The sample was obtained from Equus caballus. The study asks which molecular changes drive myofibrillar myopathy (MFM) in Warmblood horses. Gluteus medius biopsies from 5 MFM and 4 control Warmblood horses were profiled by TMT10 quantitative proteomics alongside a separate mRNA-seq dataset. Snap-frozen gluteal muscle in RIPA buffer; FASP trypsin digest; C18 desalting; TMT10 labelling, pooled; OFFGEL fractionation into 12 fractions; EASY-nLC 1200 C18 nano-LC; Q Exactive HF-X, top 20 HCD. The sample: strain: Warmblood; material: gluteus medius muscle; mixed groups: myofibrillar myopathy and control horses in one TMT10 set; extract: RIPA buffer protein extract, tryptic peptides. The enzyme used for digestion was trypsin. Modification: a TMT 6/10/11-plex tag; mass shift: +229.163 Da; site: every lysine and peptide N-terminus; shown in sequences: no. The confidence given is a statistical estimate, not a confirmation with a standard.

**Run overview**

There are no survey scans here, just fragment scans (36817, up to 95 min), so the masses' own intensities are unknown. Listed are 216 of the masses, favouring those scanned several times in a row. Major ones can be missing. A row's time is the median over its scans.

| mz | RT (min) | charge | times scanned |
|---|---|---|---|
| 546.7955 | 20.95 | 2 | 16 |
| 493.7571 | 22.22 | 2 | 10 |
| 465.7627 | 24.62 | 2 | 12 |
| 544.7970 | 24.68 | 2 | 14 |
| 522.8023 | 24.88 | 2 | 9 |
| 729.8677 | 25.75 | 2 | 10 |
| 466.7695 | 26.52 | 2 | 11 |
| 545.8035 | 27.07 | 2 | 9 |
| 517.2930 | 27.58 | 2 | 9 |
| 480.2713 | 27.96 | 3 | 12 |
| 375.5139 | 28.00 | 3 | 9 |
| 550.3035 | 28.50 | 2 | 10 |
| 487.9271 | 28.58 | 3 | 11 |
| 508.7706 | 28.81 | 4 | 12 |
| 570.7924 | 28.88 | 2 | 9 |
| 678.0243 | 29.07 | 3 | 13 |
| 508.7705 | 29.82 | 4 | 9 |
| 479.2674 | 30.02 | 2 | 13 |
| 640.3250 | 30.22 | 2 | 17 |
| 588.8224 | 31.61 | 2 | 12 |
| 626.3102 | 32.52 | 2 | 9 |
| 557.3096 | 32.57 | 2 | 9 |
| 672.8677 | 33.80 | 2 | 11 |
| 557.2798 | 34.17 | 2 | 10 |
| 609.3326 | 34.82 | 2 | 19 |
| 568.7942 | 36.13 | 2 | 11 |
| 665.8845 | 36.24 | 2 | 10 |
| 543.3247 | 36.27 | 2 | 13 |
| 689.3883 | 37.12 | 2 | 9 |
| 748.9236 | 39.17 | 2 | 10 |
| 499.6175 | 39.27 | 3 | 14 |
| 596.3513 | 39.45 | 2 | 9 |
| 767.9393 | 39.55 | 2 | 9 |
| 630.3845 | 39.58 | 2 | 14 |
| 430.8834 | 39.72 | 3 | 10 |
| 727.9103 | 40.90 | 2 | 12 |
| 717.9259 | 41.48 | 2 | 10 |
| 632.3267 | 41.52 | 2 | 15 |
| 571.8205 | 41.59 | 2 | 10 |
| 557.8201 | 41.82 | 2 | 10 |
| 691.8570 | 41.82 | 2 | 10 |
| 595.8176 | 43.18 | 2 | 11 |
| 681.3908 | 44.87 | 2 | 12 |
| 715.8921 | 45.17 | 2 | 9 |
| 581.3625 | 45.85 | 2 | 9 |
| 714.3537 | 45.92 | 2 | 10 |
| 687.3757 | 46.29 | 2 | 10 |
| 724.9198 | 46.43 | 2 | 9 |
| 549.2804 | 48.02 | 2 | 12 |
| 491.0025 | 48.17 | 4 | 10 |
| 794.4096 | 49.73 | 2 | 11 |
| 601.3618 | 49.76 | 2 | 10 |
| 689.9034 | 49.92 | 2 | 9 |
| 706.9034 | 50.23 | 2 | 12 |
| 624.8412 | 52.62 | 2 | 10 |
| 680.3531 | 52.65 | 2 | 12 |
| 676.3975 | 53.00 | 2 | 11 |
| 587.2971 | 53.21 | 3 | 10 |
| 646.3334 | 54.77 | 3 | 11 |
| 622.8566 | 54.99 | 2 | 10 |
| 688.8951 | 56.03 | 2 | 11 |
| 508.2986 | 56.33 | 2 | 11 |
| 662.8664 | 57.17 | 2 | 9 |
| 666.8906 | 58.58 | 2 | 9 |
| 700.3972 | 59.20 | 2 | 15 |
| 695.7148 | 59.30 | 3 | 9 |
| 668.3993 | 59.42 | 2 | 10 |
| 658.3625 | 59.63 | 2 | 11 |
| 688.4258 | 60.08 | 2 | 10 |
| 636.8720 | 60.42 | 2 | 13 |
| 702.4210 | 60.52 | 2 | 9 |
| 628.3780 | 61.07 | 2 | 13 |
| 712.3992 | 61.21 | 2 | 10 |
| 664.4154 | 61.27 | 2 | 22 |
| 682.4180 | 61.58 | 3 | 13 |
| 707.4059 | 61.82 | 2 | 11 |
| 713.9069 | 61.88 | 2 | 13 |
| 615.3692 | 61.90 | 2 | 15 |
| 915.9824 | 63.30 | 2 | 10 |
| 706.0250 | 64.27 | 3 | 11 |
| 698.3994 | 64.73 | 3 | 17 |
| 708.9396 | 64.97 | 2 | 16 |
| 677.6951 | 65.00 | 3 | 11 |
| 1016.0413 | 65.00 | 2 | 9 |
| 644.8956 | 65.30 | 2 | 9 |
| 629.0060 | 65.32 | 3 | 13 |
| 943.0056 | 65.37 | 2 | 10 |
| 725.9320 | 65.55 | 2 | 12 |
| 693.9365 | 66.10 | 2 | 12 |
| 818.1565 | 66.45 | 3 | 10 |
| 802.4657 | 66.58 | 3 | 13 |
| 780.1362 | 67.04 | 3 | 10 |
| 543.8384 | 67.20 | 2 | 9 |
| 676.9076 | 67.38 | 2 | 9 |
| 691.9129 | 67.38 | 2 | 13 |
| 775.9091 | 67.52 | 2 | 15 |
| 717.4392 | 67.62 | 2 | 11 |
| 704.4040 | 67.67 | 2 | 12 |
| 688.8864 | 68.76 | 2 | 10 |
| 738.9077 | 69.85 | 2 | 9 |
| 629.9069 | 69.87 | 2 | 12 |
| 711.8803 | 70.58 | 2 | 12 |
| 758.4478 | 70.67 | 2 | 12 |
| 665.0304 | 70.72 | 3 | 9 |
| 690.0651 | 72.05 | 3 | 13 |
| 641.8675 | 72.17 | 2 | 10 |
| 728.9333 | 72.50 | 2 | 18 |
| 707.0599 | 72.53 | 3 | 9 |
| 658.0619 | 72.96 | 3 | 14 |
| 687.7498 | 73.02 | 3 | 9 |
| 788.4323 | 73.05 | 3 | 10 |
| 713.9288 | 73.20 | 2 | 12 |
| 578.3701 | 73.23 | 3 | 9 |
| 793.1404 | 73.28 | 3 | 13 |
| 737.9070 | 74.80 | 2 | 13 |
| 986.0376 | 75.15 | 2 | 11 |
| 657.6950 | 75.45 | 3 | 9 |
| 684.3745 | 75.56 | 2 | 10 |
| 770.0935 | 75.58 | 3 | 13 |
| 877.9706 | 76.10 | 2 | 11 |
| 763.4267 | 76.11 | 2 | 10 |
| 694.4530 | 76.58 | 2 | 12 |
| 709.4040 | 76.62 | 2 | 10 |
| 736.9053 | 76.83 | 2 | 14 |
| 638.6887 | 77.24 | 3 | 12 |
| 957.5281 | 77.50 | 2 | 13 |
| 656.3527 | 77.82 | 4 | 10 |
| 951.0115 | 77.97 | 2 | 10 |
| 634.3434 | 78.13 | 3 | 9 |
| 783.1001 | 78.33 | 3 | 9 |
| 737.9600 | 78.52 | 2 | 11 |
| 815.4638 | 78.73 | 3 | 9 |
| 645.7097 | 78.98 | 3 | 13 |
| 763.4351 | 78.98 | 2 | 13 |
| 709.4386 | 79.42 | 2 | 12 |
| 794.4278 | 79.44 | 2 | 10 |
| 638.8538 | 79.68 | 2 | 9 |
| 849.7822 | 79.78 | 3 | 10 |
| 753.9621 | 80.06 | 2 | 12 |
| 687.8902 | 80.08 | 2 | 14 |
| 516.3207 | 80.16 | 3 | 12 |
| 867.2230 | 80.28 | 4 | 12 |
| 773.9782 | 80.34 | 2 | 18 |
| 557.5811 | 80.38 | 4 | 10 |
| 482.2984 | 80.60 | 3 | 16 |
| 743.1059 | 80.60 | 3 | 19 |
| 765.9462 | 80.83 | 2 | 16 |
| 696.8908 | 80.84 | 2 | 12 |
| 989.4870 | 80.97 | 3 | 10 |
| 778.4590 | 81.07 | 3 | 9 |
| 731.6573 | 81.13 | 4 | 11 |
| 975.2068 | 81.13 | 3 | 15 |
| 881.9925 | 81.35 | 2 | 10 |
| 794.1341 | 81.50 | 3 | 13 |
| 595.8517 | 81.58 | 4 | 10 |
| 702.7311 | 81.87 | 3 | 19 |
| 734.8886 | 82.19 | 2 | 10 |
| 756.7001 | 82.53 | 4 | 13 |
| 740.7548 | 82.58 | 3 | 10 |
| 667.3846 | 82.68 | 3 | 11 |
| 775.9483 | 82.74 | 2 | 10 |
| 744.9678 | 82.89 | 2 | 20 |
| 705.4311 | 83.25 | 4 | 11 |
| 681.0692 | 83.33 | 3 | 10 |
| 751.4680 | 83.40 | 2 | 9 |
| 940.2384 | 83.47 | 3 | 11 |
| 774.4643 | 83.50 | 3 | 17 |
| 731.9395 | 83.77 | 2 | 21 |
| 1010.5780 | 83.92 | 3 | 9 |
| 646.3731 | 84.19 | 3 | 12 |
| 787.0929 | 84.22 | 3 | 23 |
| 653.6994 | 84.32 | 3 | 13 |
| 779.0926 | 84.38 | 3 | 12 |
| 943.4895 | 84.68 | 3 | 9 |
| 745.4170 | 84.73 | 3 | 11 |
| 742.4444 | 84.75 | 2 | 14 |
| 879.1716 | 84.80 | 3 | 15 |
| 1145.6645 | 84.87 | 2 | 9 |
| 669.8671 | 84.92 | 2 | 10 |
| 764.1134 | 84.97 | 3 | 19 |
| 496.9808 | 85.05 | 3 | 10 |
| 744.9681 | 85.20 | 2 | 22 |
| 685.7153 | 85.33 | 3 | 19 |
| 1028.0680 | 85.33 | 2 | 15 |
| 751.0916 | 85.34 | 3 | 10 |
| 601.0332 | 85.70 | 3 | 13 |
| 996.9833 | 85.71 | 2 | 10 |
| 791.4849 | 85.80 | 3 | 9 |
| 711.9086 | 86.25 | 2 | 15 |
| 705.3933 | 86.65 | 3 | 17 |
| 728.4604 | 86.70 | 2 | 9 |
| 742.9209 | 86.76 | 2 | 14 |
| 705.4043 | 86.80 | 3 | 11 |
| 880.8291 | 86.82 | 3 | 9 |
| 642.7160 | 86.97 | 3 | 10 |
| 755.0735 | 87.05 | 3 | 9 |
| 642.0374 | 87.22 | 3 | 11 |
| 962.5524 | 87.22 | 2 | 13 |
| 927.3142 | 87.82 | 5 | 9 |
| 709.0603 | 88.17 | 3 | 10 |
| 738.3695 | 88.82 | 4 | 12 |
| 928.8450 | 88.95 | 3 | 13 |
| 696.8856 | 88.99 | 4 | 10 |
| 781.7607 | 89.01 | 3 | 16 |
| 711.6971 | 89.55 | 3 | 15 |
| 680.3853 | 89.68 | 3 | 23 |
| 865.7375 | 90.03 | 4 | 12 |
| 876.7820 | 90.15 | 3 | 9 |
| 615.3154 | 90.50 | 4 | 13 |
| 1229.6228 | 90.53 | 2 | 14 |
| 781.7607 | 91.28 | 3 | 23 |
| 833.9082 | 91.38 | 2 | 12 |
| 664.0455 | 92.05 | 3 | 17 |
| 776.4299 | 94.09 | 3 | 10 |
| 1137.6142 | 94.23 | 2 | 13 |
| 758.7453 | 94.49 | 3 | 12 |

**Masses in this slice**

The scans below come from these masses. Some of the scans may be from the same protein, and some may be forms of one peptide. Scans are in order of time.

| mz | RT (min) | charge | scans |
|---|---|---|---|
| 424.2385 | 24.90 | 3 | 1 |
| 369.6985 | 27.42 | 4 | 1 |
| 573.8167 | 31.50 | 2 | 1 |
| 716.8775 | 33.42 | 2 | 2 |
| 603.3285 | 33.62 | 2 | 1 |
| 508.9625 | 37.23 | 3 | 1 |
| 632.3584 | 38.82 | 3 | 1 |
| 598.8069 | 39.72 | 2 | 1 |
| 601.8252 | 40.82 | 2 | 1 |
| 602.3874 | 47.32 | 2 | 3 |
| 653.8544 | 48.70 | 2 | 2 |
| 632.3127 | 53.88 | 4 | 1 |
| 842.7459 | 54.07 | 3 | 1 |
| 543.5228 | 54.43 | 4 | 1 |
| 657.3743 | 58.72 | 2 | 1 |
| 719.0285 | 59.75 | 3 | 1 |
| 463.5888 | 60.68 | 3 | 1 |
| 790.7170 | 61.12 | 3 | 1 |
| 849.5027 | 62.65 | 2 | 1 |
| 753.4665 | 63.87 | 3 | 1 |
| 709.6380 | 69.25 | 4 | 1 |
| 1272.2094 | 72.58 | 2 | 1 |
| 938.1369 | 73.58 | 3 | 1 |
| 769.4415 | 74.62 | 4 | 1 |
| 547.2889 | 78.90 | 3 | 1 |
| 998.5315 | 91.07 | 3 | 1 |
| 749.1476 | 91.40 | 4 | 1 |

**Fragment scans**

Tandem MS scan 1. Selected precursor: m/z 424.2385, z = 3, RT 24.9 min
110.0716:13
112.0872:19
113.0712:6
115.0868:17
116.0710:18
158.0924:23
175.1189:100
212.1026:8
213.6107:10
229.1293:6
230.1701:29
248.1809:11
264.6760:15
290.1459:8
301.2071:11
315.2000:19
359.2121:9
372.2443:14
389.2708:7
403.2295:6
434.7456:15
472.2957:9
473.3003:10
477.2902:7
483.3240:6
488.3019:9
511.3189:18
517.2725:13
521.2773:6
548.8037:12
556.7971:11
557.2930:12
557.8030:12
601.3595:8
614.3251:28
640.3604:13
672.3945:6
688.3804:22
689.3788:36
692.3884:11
Ions assigned:
| m/z | ion |
|---|---|
| 175.12 | y1 |
| 290.15 | y2 |
| 403.23 | y3 |
| 517.27 | y4 |
| 614.33 | y5 |
| 301.21 | b1 |
| 372.24 | b2 |
| 264.68 | b3^2 |
| 434.75 | b6^2 |
| 548.80 | b8^2 |
| 158.09 | y1-17 |
| 511.32 | b3-17 |
| 640.36 | b4-17 |
| 212.10 | internal PN |
| 112.09 | Imm-R-17 |
| 230.17 | cleaved tag |
Putative peptide: AAREPNIDR, probability 0.99
Protein: Eukaryotic translation initiation factor 4B (EIF4B, A0A5F5PKQ6)

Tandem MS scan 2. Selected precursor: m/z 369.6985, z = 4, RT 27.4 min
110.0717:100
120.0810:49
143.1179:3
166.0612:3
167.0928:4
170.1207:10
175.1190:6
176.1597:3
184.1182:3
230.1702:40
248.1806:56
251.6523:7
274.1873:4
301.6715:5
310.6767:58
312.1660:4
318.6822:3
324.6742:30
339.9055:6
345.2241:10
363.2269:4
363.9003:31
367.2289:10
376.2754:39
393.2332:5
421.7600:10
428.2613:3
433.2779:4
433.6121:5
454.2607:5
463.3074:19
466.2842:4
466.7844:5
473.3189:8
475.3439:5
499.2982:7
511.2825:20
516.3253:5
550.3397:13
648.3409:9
Ions assigned:
| m/z | ion |
|---|---|
| 376.28 | y1 |
| 463.31 | y2 |
| 550.34 | y3 |
| 367.23 | b1 |
| 184.12 | b1^2 |
| 454.26 | b2 |
| 511.28 | b3 |
| 648.34 | b4 |
| 324.67 | b4^2 |
| 110.07 | Imm-H |
| 120.08 | Imm-F |
| 230.17 | cleaved tag |
Putative peptide: HSGHMFSSK, probability 0.99
Protein: AMP deaminase (AMPD1, A0A9L0TJD4)

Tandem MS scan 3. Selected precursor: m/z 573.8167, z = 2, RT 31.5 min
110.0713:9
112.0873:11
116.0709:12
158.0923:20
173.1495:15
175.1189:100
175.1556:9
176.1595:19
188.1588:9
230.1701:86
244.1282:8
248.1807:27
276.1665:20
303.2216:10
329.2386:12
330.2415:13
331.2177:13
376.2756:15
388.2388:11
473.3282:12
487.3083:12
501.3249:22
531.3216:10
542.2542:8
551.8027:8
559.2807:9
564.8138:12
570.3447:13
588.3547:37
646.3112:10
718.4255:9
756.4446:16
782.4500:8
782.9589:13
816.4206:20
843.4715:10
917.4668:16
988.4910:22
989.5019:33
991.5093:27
Ions assigned:
| m/z | ion |
|---|---|
| 175.12 | y1 |
| 559.28 | y5 |
| 646.31 | y6 |
| 816.42 | y8 |
| 331.22 | b1 |
| 388.24 | b2 |
| 501.32 | b3 |
| 588.35 | b4 |
| 756.44 | b6 |
| 843.47 | b7 |
| 158.09 | y1-17 |
| 542.25 | y5-17 |
| 570.34 | b4-18 |
| 303.22 | a1 |
| 473.33 | a3 |
| 564.81 | prec-18^2 |
| 112.09 | Imm-R-17 |
| 230.17 | cleaved tag |
Putative peptide: TGLSPASER, probability 0.99
Protein: Fibronectin type III and SPRY domain containing 2 (FSD2, F6X2R5)

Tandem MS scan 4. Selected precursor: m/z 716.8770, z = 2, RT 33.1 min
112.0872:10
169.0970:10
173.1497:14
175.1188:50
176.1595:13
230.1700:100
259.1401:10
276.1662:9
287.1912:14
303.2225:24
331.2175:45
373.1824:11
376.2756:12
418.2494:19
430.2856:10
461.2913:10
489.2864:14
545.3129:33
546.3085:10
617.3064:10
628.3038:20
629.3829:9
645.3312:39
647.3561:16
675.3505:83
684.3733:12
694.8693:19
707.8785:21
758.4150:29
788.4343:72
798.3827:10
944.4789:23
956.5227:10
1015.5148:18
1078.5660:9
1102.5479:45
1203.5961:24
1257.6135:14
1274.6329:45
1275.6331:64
Ions assigned:
| m/z | ion |
|---|---|
| 175.12 | y1 |
| 276.17 | y2 |
| 645.33 | y6 |
| 758.42 | y7 |
| 944.48 | y9 |
| 1015.51 | y10 |
| 1102.55 | y11 |
| 331.22 | b1 |
| 418.25 | b2 |
| 489.29 | b3 |
| 546.31 | b4 |
| 675.35 | b5 |
| 788.43 | b6 |
| 956.52 | b8 |
| 259.14 | y2-17 |
| 373.18 | y3-17 |
| 628.30 | y6-17 |
| 303.22 | a1 |
| 461.29 | a3 |
| 647.36 | a5 |
| 707.88 | prec-18^2 |
| 169.10 | internal PA |
| 112.09 | Imm-R-17 |
| 230.17 | cleaved tag |
Putative peptide: TSAGELPASNTR, probability 0.99
Protein: Fibronectin type III and SPRY domain containing 2 (FSD2, F6X2R5)

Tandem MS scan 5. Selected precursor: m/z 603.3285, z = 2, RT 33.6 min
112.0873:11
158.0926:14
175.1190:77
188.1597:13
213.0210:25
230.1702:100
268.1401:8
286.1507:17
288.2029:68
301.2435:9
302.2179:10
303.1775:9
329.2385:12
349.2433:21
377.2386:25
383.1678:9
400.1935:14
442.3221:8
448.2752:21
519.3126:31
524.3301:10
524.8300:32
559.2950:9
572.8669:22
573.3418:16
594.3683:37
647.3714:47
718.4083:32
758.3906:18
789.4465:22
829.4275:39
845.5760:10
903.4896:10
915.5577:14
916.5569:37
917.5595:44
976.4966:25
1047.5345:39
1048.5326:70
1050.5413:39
Ions assigned:
| m/z | ion |
|---|---|
| 175.12 | y1 |
| 303.18 | y2 |
| 559.30 | y5 |
| 758.39 | y7 |
| 829.43 | y8 |
| 377.24 | b1 |
| 448.28 | b2 |
| 519.31 | b3 |
| 647.37 | b4 |
| 718.41 | b5 |
| 789.45 | b6 |
| 903.49 | b7 |
| 158.09 | y1-17 |
| 286.15 | y2-17 |
| 400.19 | y3-17 |
| 349.24 | a1 |
| 112.09 | Imm-R-17 |
| 230.17 | cleaved tag |
Putative peptide: FAAQAANQR, probability 0.99
Protein: Copine-1 (CPNE1, A0A9L0T4L5)

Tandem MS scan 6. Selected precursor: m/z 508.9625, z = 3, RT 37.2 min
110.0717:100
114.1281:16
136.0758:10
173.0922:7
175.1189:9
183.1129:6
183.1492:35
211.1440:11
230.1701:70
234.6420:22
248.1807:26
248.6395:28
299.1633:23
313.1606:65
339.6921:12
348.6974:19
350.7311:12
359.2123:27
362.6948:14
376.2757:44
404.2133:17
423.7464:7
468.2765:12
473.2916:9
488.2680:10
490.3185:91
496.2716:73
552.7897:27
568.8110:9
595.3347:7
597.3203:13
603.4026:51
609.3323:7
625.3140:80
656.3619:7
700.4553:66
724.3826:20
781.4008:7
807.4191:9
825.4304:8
Ions assigned:
| m/z | ion |
|---|---|
| 376.28 | y1 |
| 490.32 | y2 |
| 603.40 | y3 |
| 700.46 | y4 |
| 350.73 | y4^2 |
| 359.21 | b1 |
| 496.27 | b2 |
| 248.64 | b2^2 |
| 625.31 | b3 |
| 313.16 | b3^2 |
| 724.38 | b4 |
| 362.69 | b4^2 |
| 825.43 | b5 |
| 473.29 | y2-17 |
| 807.42 | b5-18 |
| 404.21 | b5-18^2 |
| 468.28 | a2 |
| 597.32 | a3 |
| 183.15 | internal PL-28 |
| 211.14 | internal PL |
| 110.07 | Imm-H |
| 230.17 | cleaved tag |
Putative peptide: EHEVTPLNK, probability 0.99
Protein: Fibronectin type III and SPRY domain containing 2 (FSD2, F6X2R5)

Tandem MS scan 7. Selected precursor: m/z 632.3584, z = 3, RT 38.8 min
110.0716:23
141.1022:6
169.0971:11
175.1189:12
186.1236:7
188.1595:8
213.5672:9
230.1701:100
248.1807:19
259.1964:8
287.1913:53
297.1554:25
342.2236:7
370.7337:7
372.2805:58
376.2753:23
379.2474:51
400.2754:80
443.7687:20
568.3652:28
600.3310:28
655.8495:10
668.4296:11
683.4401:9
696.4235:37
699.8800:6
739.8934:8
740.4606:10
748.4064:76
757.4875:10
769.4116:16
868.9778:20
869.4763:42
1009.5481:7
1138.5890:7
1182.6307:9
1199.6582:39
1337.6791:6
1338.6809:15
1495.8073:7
Ions assigned:
| m/z | ion |
|---|---|
| 376.28 | y1 |
| 757.49 | y5 |
| 379.25 | y5^2 |
| 443.77 | y6^2 |
| 1199.66 | y9 |
| 600.33 | y9^2 |
| 699.88 | y11^2 |
| 1495.81 | y12 |
| 748.41 | y12^2 |
| 287.19 | b1 |
| 400.28 | b2 |
| 568.37 | b4 |
| 696.42 | b5 |
| 1009.55 | b8 |
| 1138.59 | b9 |
| 683.44 | y4-17 |
| 342.22 | y4-17^2 |
| 740.46 | y5-17 |
| 370.73 | y5-17^2 |
| 1182.63 | y9-17 |
| 655.85 | y10-17^2 |
| 739.89 | y12-17^2 |
| 259.20 | a1 |
| 372.28 | a2 |
| 668.43 | a5 |
| 141.10 | internal PA-28 |
| 169.10 | internal PA |
| 297.16 | internal PAQ |
| 230.17 | cleaved tag |
Putative peptide: GIPAQPSEEGPARK, probability 0.99
Protein: Eukaryotic translation initiation factor 4B (EIF4B, A0A5F5PKQ6)

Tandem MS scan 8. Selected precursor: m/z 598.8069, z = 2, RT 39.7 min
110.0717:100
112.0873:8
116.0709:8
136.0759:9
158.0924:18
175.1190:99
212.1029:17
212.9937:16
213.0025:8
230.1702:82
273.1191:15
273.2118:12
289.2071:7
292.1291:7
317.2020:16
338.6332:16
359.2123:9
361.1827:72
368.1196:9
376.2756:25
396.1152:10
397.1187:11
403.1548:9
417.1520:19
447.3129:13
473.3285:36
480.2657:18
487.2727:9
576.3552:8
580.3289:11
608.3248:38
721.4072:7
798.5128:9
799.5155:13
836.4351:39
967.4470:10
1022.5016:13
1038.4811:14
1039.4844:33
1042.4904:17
Ions assigned:
| m/z | ion |
|---|---|
| 175.12 | y1 |
| 361.18 | y3 |
| 317.20 | b1 |
| 480.27 | b2 |
| 608.32 | b3 |
| 721.41 | b4 |
| 836.44 | b5 |
| 1022.50 | b7 |
| 158.09 | y1-17 |
| 273.12 | y2-17 |
| 289.21 | a1 |
| 580.33 | a3 |
| 292.13 | internal YQ |
| 112.09 | Imm-R-17 |
| 136.08 | Imm-Y |
| 230.17 | cleaved tag |
Putative peptide: SYQIDADR, probability 0.99
Protein: AMP deaminase (AMPD1, A0A9L0TJD4)

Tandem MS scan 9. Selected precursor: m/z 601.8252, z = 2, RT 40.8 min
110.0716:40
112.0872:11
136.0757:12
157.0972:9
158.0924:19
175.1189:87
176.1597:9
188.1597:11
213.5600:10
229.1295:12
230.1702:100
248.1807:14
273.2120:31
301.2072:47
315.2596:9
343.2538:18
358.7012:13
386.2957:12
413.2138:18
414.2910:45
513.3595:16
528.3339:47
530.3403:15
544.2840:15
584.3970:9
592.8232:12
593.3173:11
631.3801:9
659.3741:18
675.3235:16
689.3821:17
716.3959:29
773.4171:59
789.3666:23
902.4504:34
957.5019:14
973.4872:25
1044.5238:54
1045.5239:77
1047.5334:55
Ions assigned:
| m/z | ion |
|---|---|
| 175.12 | y1 |
| 544.28 | y6 |
| 675.32 | y7 |
| 789.37 | y8 |
| 902.45 | y9 |
| 301.21 | b1 |
| 414.29 | b2 |
| 528.33 | b3 |
| 659.37 | b4 |
| 716.40 | b5 |
| 773.42 | b6 |
| 957.50 | b8 |
| 158.09 | y1-17 |
| 229.13 | y2-17 |
| 413.21 | y4-17 |
| 273.21 | a1 |
| 386.30 | a2 |
| 631.38 | a4 |
| 592.82 | prec-18^2 |
| 593.32 | prec-17^2 |
| 112.09 | Imm-R-17 |
| 230.17 | cleaved tag |
Putative peptide: ALNMGGPSAR, probability 0.99
Protein: Fibronectin type III and SPRY domain containing 2 (FSD2, F6X2R5)

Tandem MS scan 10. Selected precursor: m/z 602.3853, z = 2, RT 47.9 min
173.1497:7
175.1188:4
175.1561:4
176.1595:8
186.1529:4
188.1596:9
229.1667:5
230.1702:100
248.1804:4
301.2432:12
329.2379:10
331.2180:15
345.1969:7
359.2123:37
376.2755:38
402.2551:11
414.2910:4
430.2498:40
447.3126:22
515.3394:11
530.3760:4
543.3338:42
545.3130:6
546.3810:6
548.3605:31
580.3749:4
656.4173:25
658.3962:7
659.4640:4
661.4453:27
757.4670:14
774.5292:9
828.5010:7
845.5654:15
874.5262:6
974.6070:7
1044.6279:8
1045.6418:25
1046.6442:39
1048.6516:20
Ions assigned:
| m/z | ion |
|---|---|
| 376.28 | y1 |
| 447.31 | y2 |
| 548.36 | y3 |
| 661.45 | y4 |
| 774.53 | y5 |
| 845.57 | y6 |
| 359.21 | b1 |
| 430.25 | b2 |
| 543.33 | b3 |
| 656.42 | b4 |
| 757.47 | b5 |
| 828.50 | b6 |
| 402.26 | a2 |
| 515.34 | a3 |
| 230.17 | cleaved tag |
Putative peptide: EAIITAK, probability 0.99
Protein: Fructose-1,6-bisphosphatase isozyme 2 (FBP2, F6YTD3)
Further peaks fit a co-eluting peptide: DTVIVAK (2+, m/z 602.39): b3 545.31, y3 546.38, b4 658.40, y4 659.46

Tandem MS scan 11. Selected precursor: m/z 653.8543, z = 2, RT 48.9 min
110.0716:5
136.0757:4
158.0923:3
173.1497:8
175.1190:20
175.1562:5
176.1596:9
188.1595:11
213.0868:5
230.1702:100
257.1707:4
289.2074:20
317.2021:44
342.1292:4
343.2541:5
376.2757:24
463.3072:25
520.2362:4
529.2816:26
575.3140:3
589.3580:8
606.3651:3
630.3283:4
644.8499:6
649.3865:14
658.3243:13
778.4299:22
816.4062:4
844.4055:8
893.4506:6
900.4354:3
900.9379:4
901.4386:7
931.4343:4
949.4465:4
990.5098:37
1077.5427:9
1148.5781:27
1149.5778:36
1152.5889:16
Ions assigned:
| m/z | ion |
|---|---|
| 376.28 | y1 |
| 463.31 | y2 |
| 649.39 | y3 |
| 778.43 | y4 |
| 893.45 | y5 |
| 990.51 | y6 |
| 317.20 | b1 |
| 529.28 | b3 |
| 658.32 | b4 |
| 844.41 | b5 |
| 931.43 | b6 |
| 289.21 | a1 |
| 630.33 | a4 |
| 816.41 | a5 |
| 644.85 | prec-18^2 |
| 213.09 | internal PD |
| 342.13 | internal PDE |
| 230.17 | cleaved tag |
Putative peptide: SPDEWSK, probability 0.99
Protein: AMP deaminase (AMPD1, A0A9L0TJD4)

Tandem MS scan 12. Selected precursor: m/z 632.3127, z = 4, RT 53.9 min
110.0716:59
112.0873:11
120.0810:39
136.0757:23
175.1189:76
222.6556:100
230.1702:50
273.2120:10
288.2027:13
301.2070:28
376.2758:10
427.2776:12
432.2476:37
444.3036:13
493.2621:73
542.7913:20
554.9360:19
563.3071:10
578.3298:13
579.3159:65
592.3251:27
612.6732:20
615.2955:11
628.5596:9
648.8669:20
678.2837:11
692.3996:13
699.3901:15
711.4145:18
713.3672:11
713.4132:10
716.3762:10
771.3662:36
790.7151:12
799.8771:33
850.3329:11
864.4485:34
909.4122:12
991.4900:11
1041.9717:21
Ions assigned:
| m/z | ion |
|---|---|
| 175.12 | y1 |
| 444.30 | y3 |
| 222.66 | y3^2 |
| 493.26 | y9^2 |
| 615.30 | y11^2 |
| 554.94 | y14^3 |
| 301.21 | b1 |
| 432.25 | b2 |
| 579.32 | b3 |
| 692.40 | b4 |
| 864.45 | b6 |
| 771.37 | b11^2 |
| 799.88 | b12^2 |
| 1041.97 | b17^2 |
| 427.28 | y3-17 |
| 713.37 | y6-17 |
| 909.41 | y16-17^2 |
| 273.21 | a1 |
| 112.09 | Imm-R-17 |
| 120.08 | Imm-F |
| 136.08 | Imm-Y |
| 230.17 | cleaved tag |
Putative peptide: AMFLGDNYREDGPTGNDIRR, probability 0.99
Protein: AMP deaminase (AMPD1, A0A9L0TJD4)

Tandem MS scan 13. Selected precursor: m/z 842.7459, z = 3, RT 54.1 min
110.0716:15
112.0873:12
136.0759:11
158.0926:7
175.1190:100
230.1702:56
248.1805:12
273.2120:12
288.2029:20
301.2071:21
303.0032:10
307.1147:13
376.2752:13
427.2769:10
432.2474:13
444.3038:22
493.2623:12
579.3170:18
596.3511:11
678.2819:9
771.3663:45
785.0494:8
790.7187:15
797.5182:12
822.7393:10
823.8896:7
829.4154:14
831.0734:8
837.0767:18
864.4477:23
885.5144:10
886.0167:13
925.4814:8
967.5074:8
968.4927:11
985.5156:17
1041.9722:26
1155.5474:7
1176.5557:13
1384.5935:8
Same neutral mass as scan 12, at another charge and at about the same time. The peaks in common include that scan's b2, b3, b6, b11^2, b17^2, y1, y3 and y9^2.
Ions assigned:
| m/z | ion |
|---|---|
| 175.12 | y1 |
| 444.30 | y3 |
| 985.52 | y9 |
| 493.26 | y9^2 |
| 301.21 | b1 |
| 432.25 | b2 |
| 579.32 | b3 |
| 864.45 | b6 |
| 771.37 | b11^2 |
| 1041.97 | b17^2 |
| 1176.56 | b19^2 |
| 158.09 | y1-17 |
| 427.28 | y3-17 |
| 967.51 | y9-18 |
| 968.49 | y9-17 |
| 273.21 | a1 |
| 837.08 | prec-17^3 |
| 112.09 | Imm-R-17 |
| 136.08 | Imm-Y |
| 230.17 | cleaved tag |
Putative peptide: AMFLGDNYREDGPTGNDIRR, probability 0.90
Protein: AMP deaminase (AMPD1, A0A9L0TJD4)

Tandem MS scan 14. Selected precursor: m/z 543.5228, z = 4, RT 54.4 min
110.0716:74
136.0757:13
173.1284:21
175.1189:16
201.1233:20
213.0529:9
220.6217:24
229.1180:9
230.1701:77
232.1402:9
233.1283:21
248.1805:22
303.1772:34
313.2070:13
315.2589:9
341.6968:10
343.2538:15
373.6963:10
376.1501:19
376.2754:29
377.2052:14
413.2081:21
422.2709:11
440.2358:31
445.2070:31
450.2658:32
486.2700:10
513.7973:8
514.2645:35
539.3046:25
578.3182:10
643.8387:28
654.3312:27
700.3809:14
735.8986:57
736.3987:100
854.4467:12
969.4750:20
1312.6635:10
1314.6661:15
Ions assigned:
| m/z | ion |
|---|---|
| 175.12 | y1 |
| 232.14 | y2 |
| 303.18 | y3 |
| 440.24 | y4 |
| 220.62 | y4^2 |
| 539.30 | y5 |
| 654.33 | y6 |
| 854.45 | y8 |
| 969.48 | y9 |
| 377.21 | b1 |
| 514.26 | b2 |
| 445.21 | b5^2 |
| 450.27 | b2-64 |
| 486.27 | a2 |
| 376.15 | internal PYD |
| 110.07 | Imm-H |
| 136.08 | Imm-Y |
| 230.17 | cleaved tag |
Putative peptide: M[Oxidation]HPYDLTVDSLDVHAGR, probability 0.99
Protein: AMP deaminase (AMPD1, A0A9L0TJD4)

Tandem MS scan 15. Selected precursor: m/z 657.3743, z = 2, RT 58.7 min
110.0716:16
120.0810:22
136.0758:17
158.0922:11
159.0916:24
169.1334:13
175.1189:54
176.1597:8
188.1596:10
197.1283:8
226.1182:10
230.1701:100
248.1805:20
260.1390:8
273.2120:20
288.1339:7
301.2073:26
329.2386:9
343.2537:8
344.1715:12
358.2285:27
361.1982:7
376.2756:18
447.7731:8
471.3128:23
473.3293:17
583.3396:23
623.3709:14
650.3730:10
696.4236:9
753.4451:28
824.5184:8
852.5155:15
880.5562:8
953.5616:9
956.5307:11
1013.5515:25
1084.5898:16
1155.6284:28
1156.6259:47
Ions assigned:
| m/z | ion |
|---|---|
| 175.12 | y1 |
| 361.20 | y2 |
| 956.53 | y8 |
| 1013.55 | y9 |
| 301.21 | b1 |
| 358.23 | b2 |
| 583.34 | b4 |
| 696.42 | b5 |
| 753.45 | b6 |
| 852.52 | b7 |
| 953.56 | b8 |
| 158.09 | y1-17 |
| 344.17 | y2-17 |
| 273.21 | a1 |
| 824.52 | a7 |
| 159.09 | Imm-W |
| 230.17 | cleaved tag |
Putative peptide: AGPQLGVTWR, probability 0.99
Protein: Small ribosomal subunit protein mS39 (PTCD3, F6W365)

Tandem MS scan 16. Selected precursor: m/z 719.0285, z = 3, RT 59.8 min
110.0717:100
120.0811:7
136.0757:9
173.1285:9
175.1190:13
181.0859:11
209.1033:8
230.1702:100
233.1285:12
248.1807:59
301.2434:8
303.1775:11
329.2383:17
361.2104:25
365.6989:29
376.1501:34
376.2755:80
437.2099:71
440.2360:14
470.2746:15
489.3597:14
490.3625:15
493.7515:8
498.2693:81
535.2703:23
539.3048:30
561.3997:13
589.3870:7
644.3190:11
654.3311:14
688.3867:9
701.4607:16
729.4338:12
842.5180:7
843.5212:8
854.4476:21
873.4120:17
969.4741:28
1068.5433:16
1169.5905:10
Relative to scan 14, this peptide measures about 16.00 Da lighter. Recurring here: scan 14's y1, y3, y4, y5, y6, y8 and y9. Shifted by that mass, divided by the ion's charge: that scan's b1 to 361.21, b2 to 498.27, b5^2 to 437.21.
Ions assigned:
| m/z | ion |
|---|---|
| 175.12 | y1 |
| 303.18 | y3 |
| 440.24 | y4 |
| 539.30 | y5 |
| 654.33 | y6 |
| 854.45 | y8 |
| 969.47 | y9 |
| 1068.54 | y10 |
| 1169.59 | y11 |
| 361.21 | b1 |
| 498.27 | b2 |
| 873.41 | b5 |
| 437.21 | b5^2 |
| 493.75 | b6^2 |
| 535.27 | b7-18^2 |
| 470.27 | a2 |
| 209.10 | internal HA |
| 376.15 | internal PYD |
| 110.07 | Imm-H |
| 136.08 | Imm-Y |
| 230.17 | cleaved tag |
Putative peptide: MHPYDLTVDSLDVHAGR, probability 0.99
Protein: AMP deaminase (AMPD1, A0A9L0TJD4)

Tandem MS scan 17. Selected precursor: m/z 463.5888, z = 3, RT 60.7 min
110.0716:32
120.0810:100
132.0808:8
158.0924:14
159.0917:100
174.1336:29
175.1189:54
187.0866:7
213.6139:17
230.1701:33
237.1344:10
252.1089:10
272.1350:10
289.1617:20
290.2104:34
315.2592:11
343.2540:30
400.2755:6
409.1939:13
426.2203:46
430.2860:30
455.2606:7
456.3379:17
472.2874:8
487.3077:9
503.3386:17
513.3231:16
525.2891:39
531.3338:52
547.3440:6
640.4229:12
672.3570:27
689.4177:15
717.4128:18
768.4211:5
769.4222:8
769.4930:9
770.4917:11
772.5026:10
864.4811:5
Ions assigned:
| m/z | ion |
|---|---|
| 175.12 | y1 |
| 289.16 | y2 |
| 426.22 | y3 |
| 213.61 | y3^2 |
| 525.29 | y4 |
| 672.36 | y5 |
| 343.25 | b1 |
| 430.29 | b2 |
| 531.33 | b3 |
| 717.41 | b4 |
| 864.48 | b5 |
| 158.09 | y1-17 |
| 272.14 | y2-17 |
| 409.19 | y3-17 |
| 513.32 | b3-18 |
| 315.26 | a1 |
| 503.34 | a3 |
| 689.42 | a4 |
| 237.13 | internal VH |
| 252.11 | internal HN |
| 110.07 | Imm-H |
| 120.08 | Imm-F |
| 159.09 | Imm-W |
| 230.17 | cleaved tag |
Putative peptide: LSTWFVHNR, probability 0.99
Protein: AMP deaminase (AMPD1, A0A9L0TJD4)

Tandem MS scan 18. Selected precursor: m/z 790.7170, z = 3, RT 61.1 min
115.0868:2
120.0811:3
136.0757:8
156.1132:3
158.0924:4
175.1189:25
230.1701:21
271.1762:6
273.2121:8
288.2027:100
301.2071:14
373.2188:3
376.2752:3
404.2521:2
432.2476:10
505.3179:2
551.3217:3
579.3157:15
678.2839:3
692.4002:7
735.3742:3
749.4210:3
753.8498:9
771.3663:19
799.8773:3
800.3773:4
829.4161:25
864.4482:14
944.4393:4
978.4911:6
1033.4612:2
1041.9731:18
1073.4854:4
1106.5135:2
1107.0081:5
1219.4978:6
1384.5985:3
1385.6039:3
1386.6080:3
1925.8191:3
Against scan 13, the neutral mass is about 156.09 Da lighter. Recurring here: that scan's b1, b2, b3, b6, b11^2, b17^2 and y1. Shifted by that mass: scan 13's y9 to 829.42 (y8 here).
Ions assigned:
| m/z | ion |
|---|---|
| 175.12 | y1 |
| 288.20 | y2 |
| 829.42 | y8 |
| 944.44 | y9 |
| 1073.49 | y10 |
| 753.85 | y13^2 |
| 301.21 | b1 |
| 432.25 | b2 |
| 579.32 | b3 |
| 692.40 | b4 |
| 749.42 | b5 |
| 864.45 | b6 |
| 978.49 | b7 |
| 771.37 | b11^2 |
| 799.88 | b12^2 |
| 1041.97 | b17^2 |
| 158.09 | y1-17 |
| 271.18 | y2-17 |
| 1033.46 | b17-17^2 |
| 273.21 | a1 |
| 404.25 | a2 |
| 551.32 | a3 |
| 120.08 | Imm-F |
| 136.08 | Imm-Y |
| 230.17 | cleaved tag |
| 800.38 | b12^2+i |
Putative peptide: AMFLGDNYREDGPTGNDIR, probability 0.99
Protein: AMP deaminase (AMPD1, A0A9L0TJD4)

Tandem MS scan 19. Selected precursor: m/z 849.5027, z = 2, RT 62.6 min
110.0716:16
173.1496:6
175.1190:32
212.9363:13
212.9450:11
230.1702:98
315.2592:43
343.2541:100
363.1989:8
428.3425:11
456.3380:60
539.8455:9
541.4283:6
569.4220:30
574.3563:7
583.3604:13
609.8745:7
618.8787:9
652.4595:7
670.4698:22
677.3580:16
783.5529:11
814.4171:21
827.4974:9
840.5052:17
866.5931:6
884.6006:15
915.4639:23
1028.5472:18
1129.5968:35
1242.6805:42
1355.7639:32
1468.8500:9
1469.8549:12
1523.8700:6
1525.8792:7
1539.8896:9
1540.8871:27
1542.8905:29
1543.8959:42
Ions assigned:
| m/z | ion |
|---|---|
| 175.12 | y1 |
| 363.20 | y3 |
| 677.36 | y7 |
| 814.42 | y8 |
| 915.46 | y9 |
| 1028.55 | y10 |
| 1129.60 | y11 |
| 1242.68 | y12 |
| 1355.76 | y13 |
| 343.25 | b1 |
| 456.34 | b2 |
| 569.42 | b3 |
| 670.47 | b4 |
| 783.55 | b5 |
| 884.60 | b6 |
| 539.85 | b8^2 |
| 583.36 | b9^2 |
| 618.88 | b10^2 |
| 652.46 | b4-18 |
| 866.59 | b6-18 |
| 574.36 | b9-18^2 |
| 609.87 | b10-18^2 |
| 315.26 | a1 |
| 428.34 | a2 |
| 541.43 | a3 |
| 840.51 | prec-18^2 |
| 110.07 | Imm-H |
| 230.17 | cleaved tag |
Putative peptide: LILTLTHGSAVSTR, probability 0.99
Protein: Heart-type fatty acid-binding protein (FABP3, Q9XSI5)

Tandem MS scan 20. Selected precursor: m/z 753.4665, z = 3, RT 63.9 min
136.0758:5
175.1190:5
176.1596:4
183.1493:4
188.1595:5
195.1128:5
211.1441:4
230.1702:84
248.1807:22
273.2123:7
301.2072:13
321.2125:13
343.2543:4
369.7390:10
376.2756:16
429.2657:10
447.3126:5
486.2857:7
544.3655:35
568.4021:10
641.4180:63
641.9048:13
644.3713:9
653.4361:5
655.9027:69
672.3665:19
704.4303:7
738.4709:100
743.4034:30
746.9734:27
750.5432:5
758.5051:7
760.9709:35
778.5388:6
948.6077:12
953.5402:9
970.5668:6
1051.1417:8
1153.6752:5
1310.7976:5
Ions assigned:
| m/z | ion |
|---|---|
| 376.28 | y1 |
| 447.31 | y2 |
| 544.37 | y3 |
| 641.42 | y4 |
| 321.21 | y4^2 |
| 738.47 | y5 |
| 369.74 | y5^2 |
| 948.61 | y7 |
| 653.44 | y8^2 |
| 758.51 | y10^2 |
| 301.21 | b1 |
| 429.27 | b2 |
| 486.29 | b3 |
| 672.37 | b4 |
| 743.40 | b5 |
| 953.54 | b7 |
| 1310.80 | b8 |
| 655.90 | b8^2 |
| 704.43 | b9^2 |
| 760.97 | b10^2 |
| 273.21 | a1 |
| 644.37 | a4 |
| 183.15 | internal PL-28 |
| 195.11 | internal PP |
| 211.14 | internal PL |
| 568.40 | internal PLK |
| 778.54 | internal PLKPL |
| 230.17 | cleaved tag |
Putative peptide: AQGWAPLKPLPPPAK, probability 0.99
Protein: Copine-1 (CPNE1, A0A9L0T4L5)

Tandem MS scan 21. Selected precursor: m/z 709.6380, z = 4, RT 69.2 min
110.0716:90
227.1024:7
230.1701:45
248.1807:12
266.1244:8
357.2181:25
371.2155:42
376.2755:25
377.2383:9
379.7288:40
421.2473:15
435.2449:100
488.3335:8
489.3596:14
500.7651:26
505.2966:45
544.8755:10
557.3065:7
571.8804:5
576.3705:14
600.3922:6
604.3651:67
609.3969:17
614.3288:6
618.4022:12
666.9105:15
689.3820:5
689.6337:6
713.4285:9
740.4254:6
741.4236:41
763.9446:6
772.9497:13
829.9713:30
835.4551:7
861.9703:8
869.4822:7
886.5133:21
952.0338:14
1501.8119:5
Ions assigned:
| m/z | ion |
|---|---|
| 376.28 | y1 |
| 489.36 | y2 |
| 618.40 | y3 |
| 488.33 | y4^2 |
| 544.88 | y5^2 |
| 609.40 | y6^2 |
| 666.91 | y7^2 |
| 740.43 | y8^2 |
| 861.97 | y10^2 |
| 377.24 | b1 |
| 505.30 | b2 |
| 604.37 | b3 |
| 741.42 | b4 |
| 371.22 | b4^2 |
| 869.48 | b5 |
| 435.24 | b5^2 |
| 500.77 | b6^2 |
| 557.31 | b7^2 |
| 614.33 | b8^2 |
| 600.39 | y3-18 |
| 829.97 | y10-64^2 |
| 576.37 | a3 |
| 713.43 | a4 |
| 266.12 | internal HQ |
| 110.07 | Imm-H |
| 230.17 | cleaved tag |
Putative peptide: FQVHQMLNEM[Oxidation]DELKELK, probability 0.99
Protein: AMP deaminase (AMPD1, A0A9L0TJD4)

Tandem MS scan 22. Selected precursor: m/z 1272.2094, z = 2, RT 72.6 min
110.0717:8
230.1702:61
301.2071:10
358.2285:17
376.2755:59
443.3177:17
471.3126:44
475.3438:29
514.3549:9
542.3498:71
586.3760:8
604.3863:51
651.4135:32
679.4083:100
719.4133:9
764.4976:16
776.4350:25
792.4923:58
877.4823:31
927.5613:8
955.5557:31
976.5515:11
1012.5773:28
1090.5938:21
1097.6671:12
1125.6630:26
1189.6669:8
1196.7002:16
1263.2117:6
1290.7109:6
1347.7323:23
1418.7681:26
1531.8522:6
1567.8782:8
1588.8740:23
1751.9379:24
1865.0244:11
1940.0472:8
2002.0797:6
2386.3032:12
Ions assigned:
| m/z | ion |
|---|---|
| 376.28 | y1 |
| 475.34 | y2 |
| 604.39 | y3 |
| 719.41 | y4 |
| 776.44 | y5 |
| 877.48 | y6 |
| 976.55 | y7 |
| 1090.59 | y8 |
| 1189.67 | y9 |
| 1290.71 | y10 |
| 1347.73 | y11 |
| 1418.77 | y12 |
| 1531.85 | y13 |
| 1588.87 | y14 |
| 1751.94 | y15 |
| 1865.02 | y16 |
| 2002.08 | y17 |
| 301.21 | b1 |
| 358.23 | b2 |
| 471.31 | b3 |
| 542.35 | b4 |
| 679.41 | b5 |
| 792.49 | b6 |
| 955.56 | b7 |
| 1012.58 | b8 |
| 1125.66 | b9 |
| 1196.70 | b10 |
| 1567.88 | b14 |
| 1940.05 | b18 |
| 586.38 | y3-18 |
| 443.32 | a3 |
| 514.35 | a4 |
| 651.41 | a5 |
| 764.50 | a6 |
| 927.56 | a7 |
| 1097.67 | a9 |
| 1263.21 | prec-18^2 |
| 110.07 | Imm-H |
| 230.17 | cleaved tag |
Putative peptide: AGLAHLYGIAGTVNVTGDEVK, probability 0.99
Protein: Fructose-1,6-bisphosphatase isozyme 2 (FBP2, F6YTD3)

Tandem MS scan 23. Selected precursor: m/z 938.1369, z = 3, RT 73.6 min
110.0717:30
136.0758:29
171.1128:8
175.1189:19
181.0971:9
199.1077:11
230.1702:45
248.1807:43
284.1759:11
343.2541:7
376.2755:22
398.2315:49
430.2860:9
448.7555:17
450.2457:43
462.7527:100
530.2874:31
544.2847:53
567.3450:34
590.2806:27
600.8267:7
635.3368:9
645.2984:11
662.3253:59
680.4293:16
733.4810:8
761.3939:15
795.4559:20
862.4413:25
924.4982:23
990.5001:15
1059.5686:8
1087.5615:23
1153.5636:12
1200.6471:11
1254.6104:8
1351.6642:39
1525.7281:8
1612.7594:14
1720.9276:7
Ions assigned:
| m/z | ion |
|---|---|
| 175.12 | y1 |
| 450.25 | y3 |
| 662.33 | y5 |
| 761.39 | y6 |
| 862.44 | y7 |
| 990.50 | y8 |
| 1153.56 | y9 |
| 1254.61 | y10 |
| 1351.66 | y11 |
| 1525.73 | y13 |
| 1612.76 | y14 |
| 343.25 | b1 |
| 430.29 | b2 |
| 567.35 | b3 |
| 284.18 | b3^2 |
| 680.43 | b4 |
| 795.46 | b5 |
| 398.23 | b5^2 |
| 924.50 | b6 |
| 462.75 | b6^2 |
| 1087.56 | b7 |
| 544.28 | b7^2 |
| 1200.65 | b8 |
| 600.83 | b8^2 |
| 645.30 | y5-17 |
| 635.34 | b9-18^2 |
| 1059.57 | a7 |
| 171.11 | internal PT-28 |
| 181.10 | internal PT-18 |
| 199.11 | internal PT |
| 110.07 | Imm-H |
| 136.08 | Imm-Y |
| 230.17 | cleaved tag |
Putative peptide: LSHIDEYISSSPTYQTVPDFQR, probability 0.99
Protein: AMP deaminase (AMPD1, A0A9L0TJD4)

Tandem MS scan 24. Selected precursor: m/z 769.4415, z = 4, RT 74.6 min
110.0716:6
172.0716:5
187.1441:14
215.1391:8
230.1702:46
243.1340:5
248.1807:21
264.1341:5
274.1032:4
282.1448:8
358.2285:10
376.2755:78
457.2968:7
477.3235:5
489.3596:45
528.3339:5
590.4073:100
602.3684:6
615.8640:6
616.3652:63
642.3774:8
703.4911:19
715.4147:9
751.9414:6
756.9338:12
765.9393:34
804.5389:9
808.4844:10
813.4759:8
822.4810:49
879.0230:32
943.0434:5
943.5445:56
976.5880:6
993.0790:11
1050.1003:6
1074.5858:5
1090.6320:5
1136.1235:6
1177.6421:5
Ions assigned:
| m/z | ion |
|---|---|
| 376.28 | y1 |
| 489.36 | y2 |
| 590.41 | y3 |
| 703.49 | y4 |
| 804.54 | y5 |
| 976.59 | y7 |
| 1090.63 | y8 |
| 358.23 | b1 |
| 457.30 | b2 |
| 528.33 | b3 |
| 642.38 | b4 |
| 616.37 | b7^2 |
| 715.41 | b9^2 |
| 765.94 | b10^2 |
| 822.48 | b11^2 |
| 879.02 | b12^2 |
| 943.54 | b13^2 |
| 993.08 | b14^2 |
| 1050.10 | b15^2 |
| 1136.12 | b17^2 |
| 756.93 | b10-18^2 |
| 813.48 | b11-18^2 |
| 1177.64 | b18-18^2 |
| 172.07 | internal NG |
| 187.14 | internal TI-28 |
| 215.14 | internal TI |
| 243.13 | internal IE |
| 274.10 | internal GDT |
| 230.17 | cleaved tag |
Putative peptide: QVANMTKPTTIIEVNGDTITIK, probability 0.99
Protein: Heart-type fatty acid-binding protein (FABP3, Q9XSI5)

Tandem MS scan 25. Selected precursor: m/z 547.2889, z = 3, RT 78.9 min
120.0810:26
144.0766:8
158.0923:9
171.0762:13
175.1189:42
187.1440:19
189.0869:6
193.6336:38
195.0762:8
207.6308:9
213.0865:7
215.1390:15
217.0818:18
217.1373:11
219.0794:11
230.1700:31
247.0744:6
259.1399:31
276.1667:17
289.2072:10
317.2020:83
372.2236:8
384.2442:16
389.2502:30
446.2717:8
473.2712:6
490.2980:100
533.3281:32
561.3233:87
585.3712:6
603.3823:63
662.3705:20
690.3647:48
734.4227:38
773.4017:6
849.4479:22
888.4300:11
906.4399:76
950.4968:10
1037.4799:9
Ions assigned:
| m/z | ion |
|---|---|
| 175.12 | y1 |
| 276.17 | y2 |
| 389.25 | y3 |
| 490.30 | y4 |
| 603.38 | y5 |
| 734.42 | y6 |
| 849.45 | y7 |
| 950.50 | y8 |
| 317.20 | b1 |
| 561.32 | b3 |
| 690.36 | b4 |
| 906.44 | b6 |
| 1037.48 | b7 |
| 158.09 | y1-17 |
| 259.14 | y2-17 |
| 372.22 | y3-17 |
| 473.27 | y4-17 |
| 585.37 | y5-18 |
| 773.40 | b5-18 |
| 888.43 | b6-18 |
| 289.21 | a1 |
| 533.33 | a3 |
| 662.37 | a4 |
| 187.14 | internal LT-28 |
| 189.09 | internal TD-28 |
| 215.14 | internal LT |
| 217.08 | internal TD |
| 219.08 | internal DM-28 |
| 247.07 | internal DM |
| 120.08 | Imm-F |
| 230.17 | cleaved tag |
Putative peptide: SPFETDMLTLTR, probability 0.99
Protein: Fructose-1,6-bisphosphatase isozyme 2 (FBP2, F6YTD3)

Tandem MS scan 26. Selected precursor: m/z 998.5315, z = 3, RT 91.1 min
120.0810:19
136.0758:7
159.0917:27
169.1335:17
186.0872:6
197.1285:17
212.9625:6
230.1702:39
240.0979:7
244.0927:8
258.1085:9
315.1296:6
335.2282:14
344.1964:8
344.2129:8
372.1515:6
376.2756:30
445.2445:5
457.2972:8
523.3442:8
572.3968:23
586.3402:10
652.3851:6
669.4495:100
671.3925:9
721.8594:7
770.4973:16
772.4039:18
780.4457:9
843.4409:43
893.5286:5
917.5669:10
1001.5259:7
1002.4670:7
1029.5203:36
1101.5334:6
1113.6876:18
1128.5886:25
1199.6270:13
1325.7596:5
Ions assigned:
| m/z | ion |
|---|---|
| 376.28 | y1 |
| 572.40 | y3 |
| 669.45 | y4 |
| 335.23 | y4^2 |
| 770.50 | y5 |
| 917.57 | y6 |
| 1113.69 | y8 |
| 344.21 | b1 |
| 457.30 | b2 |
| 586.34 | b3 |
| 772.40 | b5 |
| 843.44 | b6 |
| 1029.52 | b7 |
| 1128.59 | b8 |
| 1199.63 | b9 |
| 1001.53 | a7 |
| 169.13 | internal PV-28 |
| 186.09 | internal AN |
| 197.13 | internal PV |
| 240.10 | internal EQ-18 |
| 244.09 | internal NE |
| 258.11 | internal EQ |
| 315.13 | internal ANE |
| 344.20 | internal PVF |
| 372.15 | internal NEQ |
| 445.24 | internal PVFT |
| 120.08 | Imm-F |
| 136.08 | Imm-Y |
| 159.09 | Imm-W |
| 230.17 | cleaved tag |
Putative peptide: NIEGEAWVANEQFYPVFTPPVK, probability 0.99
Protein: AMP deaminase (AMPD1, A0A9L0TJD4)

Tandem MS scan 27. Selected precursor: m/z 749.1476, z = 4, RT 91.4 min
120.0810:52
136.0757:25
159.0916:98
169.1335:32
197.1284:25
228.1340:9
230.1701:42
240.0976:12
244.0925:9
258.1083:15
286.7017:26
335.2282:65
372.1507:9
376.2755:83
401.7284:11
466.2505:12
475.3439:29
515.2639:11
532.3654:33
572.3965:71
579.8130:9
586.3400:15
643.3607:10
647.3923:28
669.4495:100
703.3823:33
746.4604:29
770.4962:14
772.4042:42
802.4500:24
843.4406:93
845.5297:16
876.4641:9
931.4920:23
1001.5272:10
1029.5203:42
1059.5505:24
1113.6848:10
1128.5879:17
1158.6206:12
Same neutral mass as scan 26, at another charge and at about the same time. Shared peaks include that scan's b7, b8, y1, y3, y4, y4^2, y5 and y8.
Ions assigned:
| m/z | ion |
|---|---|
| 376.28 | y1 |
| 475.34 | y2 |
| 572.40 | y3 |
| 286.70 | y3^2 |
| 669.45 | y4 |
| 335.23 | y4^2 |
| 770.50 | y5 |
| 1113.68 | y8 |
| 586.34 | b3 |
| 643.36 | b4 |
| 772.40 | b5 |
| 843.44 | b6 |
| 1029.52 | b7 |
| 1128.59 | b8 |
| 1001.53 | a7 |
| 169.13 | internal PV-28 |
| 197.13 | internal PV |
| 240.10 | internal EQ-18 |
| 244.09 | internal NE |
| 258.11 | internal EQ |
| 372.15 | internal NEQ |
| 120.08 | Imm-F |
| 136.08 | Imm-Y |
| 159.09 | Imm-W |
| 230.17 | cleaved tag |
Putative peptide: NIEGEAWVANEQFYPVFTPPVK, probability 0.99
Protein: AMP deaminase (AMPD1, A0A9L0TJD4)

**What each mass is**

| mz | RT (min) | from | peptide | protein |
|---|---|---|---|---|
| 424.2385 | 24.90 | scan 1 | AAREPNIDR | EIF4B |
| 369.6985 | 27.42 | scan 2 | HSGHMFSSK | AMPD1 |
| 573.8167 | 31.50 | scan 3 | TGLSPASER | FSD2 |
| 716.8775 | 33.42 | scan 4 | TSAGELPASNTR | FSD2 |
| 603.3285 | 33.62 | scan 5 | FAAQAANQR | CPNE1 |
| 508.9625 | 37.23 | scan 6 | EHEVTPLNK | FSD2 |
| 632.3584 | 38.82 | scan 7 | GIPAQPSEEGPARK | EIF4B |
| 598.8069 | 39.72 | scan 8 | SYQIDADR | AMPD1 |
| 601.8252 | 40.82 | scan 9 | ALNMGGPSAR | FSD2 |
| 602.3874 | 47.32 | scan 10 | EAIITAK | FBP2 |
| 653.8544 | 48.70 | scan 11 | SPDEWSK | AMPD1 |
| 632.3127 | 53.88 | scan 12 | AMFLGDNYREDGPTGNDIRR | AMPD1 |
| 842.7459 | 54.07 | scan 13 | AMFLGDNYREDGPTGNDIRR | AMPD1 |
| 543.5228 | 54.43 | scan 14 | M[Oxidation]HPYDLTVDSLDVHAGR | AMPD1 |
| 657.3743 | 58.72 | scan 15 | AGPQLGVTWR | PTCD3 |
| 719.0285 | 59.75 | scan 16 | MHPYDLTVDSLDVHAGR | AMPD1 |
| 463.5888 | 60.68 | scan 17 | LSTWFVHNR | AMPD1 |
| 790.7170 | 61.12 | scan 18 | AMFLGDNYREDGPTGNDIR | AMPD1 |
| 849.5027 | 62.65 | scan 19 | LILTLTHGSAVSTR | FABP3 |
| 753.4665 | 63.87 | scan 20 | AQGWAPLKPLPPPAK | CPNE1 |
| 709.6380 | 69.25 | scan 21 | FQVHQMLNEM[Oxidation]DELKELK | AMPD1 |
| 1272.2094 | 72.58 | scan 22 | AGLAHLYGIAGTVNVTGDEVK | FBP2 |
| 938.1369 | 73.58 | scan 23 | LSHIDEYISSSPTYQTVPDFQR | AMPD1 |
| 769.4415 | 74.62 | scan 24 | QVANMTKPTTIIEVNGDTITIK | FABP3 |
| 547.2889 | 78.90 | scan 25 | SPFETDMLTLTR | FBP2 |
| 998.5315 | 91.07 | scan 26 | NIEGEAWVANEQFYPVFTPPVK | AMPD1 |
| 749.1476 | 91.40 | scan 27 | NIEGEAWVANEQFYPVFTPPVK | AMPD1 |

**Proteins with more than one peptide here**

- Scans 1 and 7: 2 peptides of Eukaryotic translation initiation factor 4B (EIF4B, A0A5F5PKQ6). These scans cover residues 79-87 and 473-486 of its 572 residues.
- Scans 2, 8, 11, 12, 13, 14, 16, 17, 18, 21, 23, 26 and 27: 10 peptides of AMP deaminase (AMPD1, A0A9L0TJD4). These scans cover residues 96-117, 168-189, 271-287, 322-329, 350-366, 432-447, 518-526 and 698-717 of its 747 residues.
- Scans 3, 4, 6 and 9: 4 peptides of Fibronectin type III and SPRY domain containing 2 (FSD2, F6X2R5). These scans cover residues 202-210, 457-465, 547-556 and 596-607 of its 752 residues.
- Scans 5 and 20: 2 peptides of Copine-1 (CPNE1, A0A9L0T4L5). These scans cover residues 435-443 and 549-563 of its 571 residues.
- Scans 10, 22 and 25: 3 peptides of Fructose-1,6-bisphosphatase isozyme 2 (FBP2, F6YTD3). These scans cover residues 5-16, 52-72 and 102-108 of its 361 residues.
- Scans 19 and 24: 2 peptides of Heart-type fatty acid-binding protein (FABP3, Q9XSI5). These scans cover residues 24-45 and 106-119 of its 125 residues.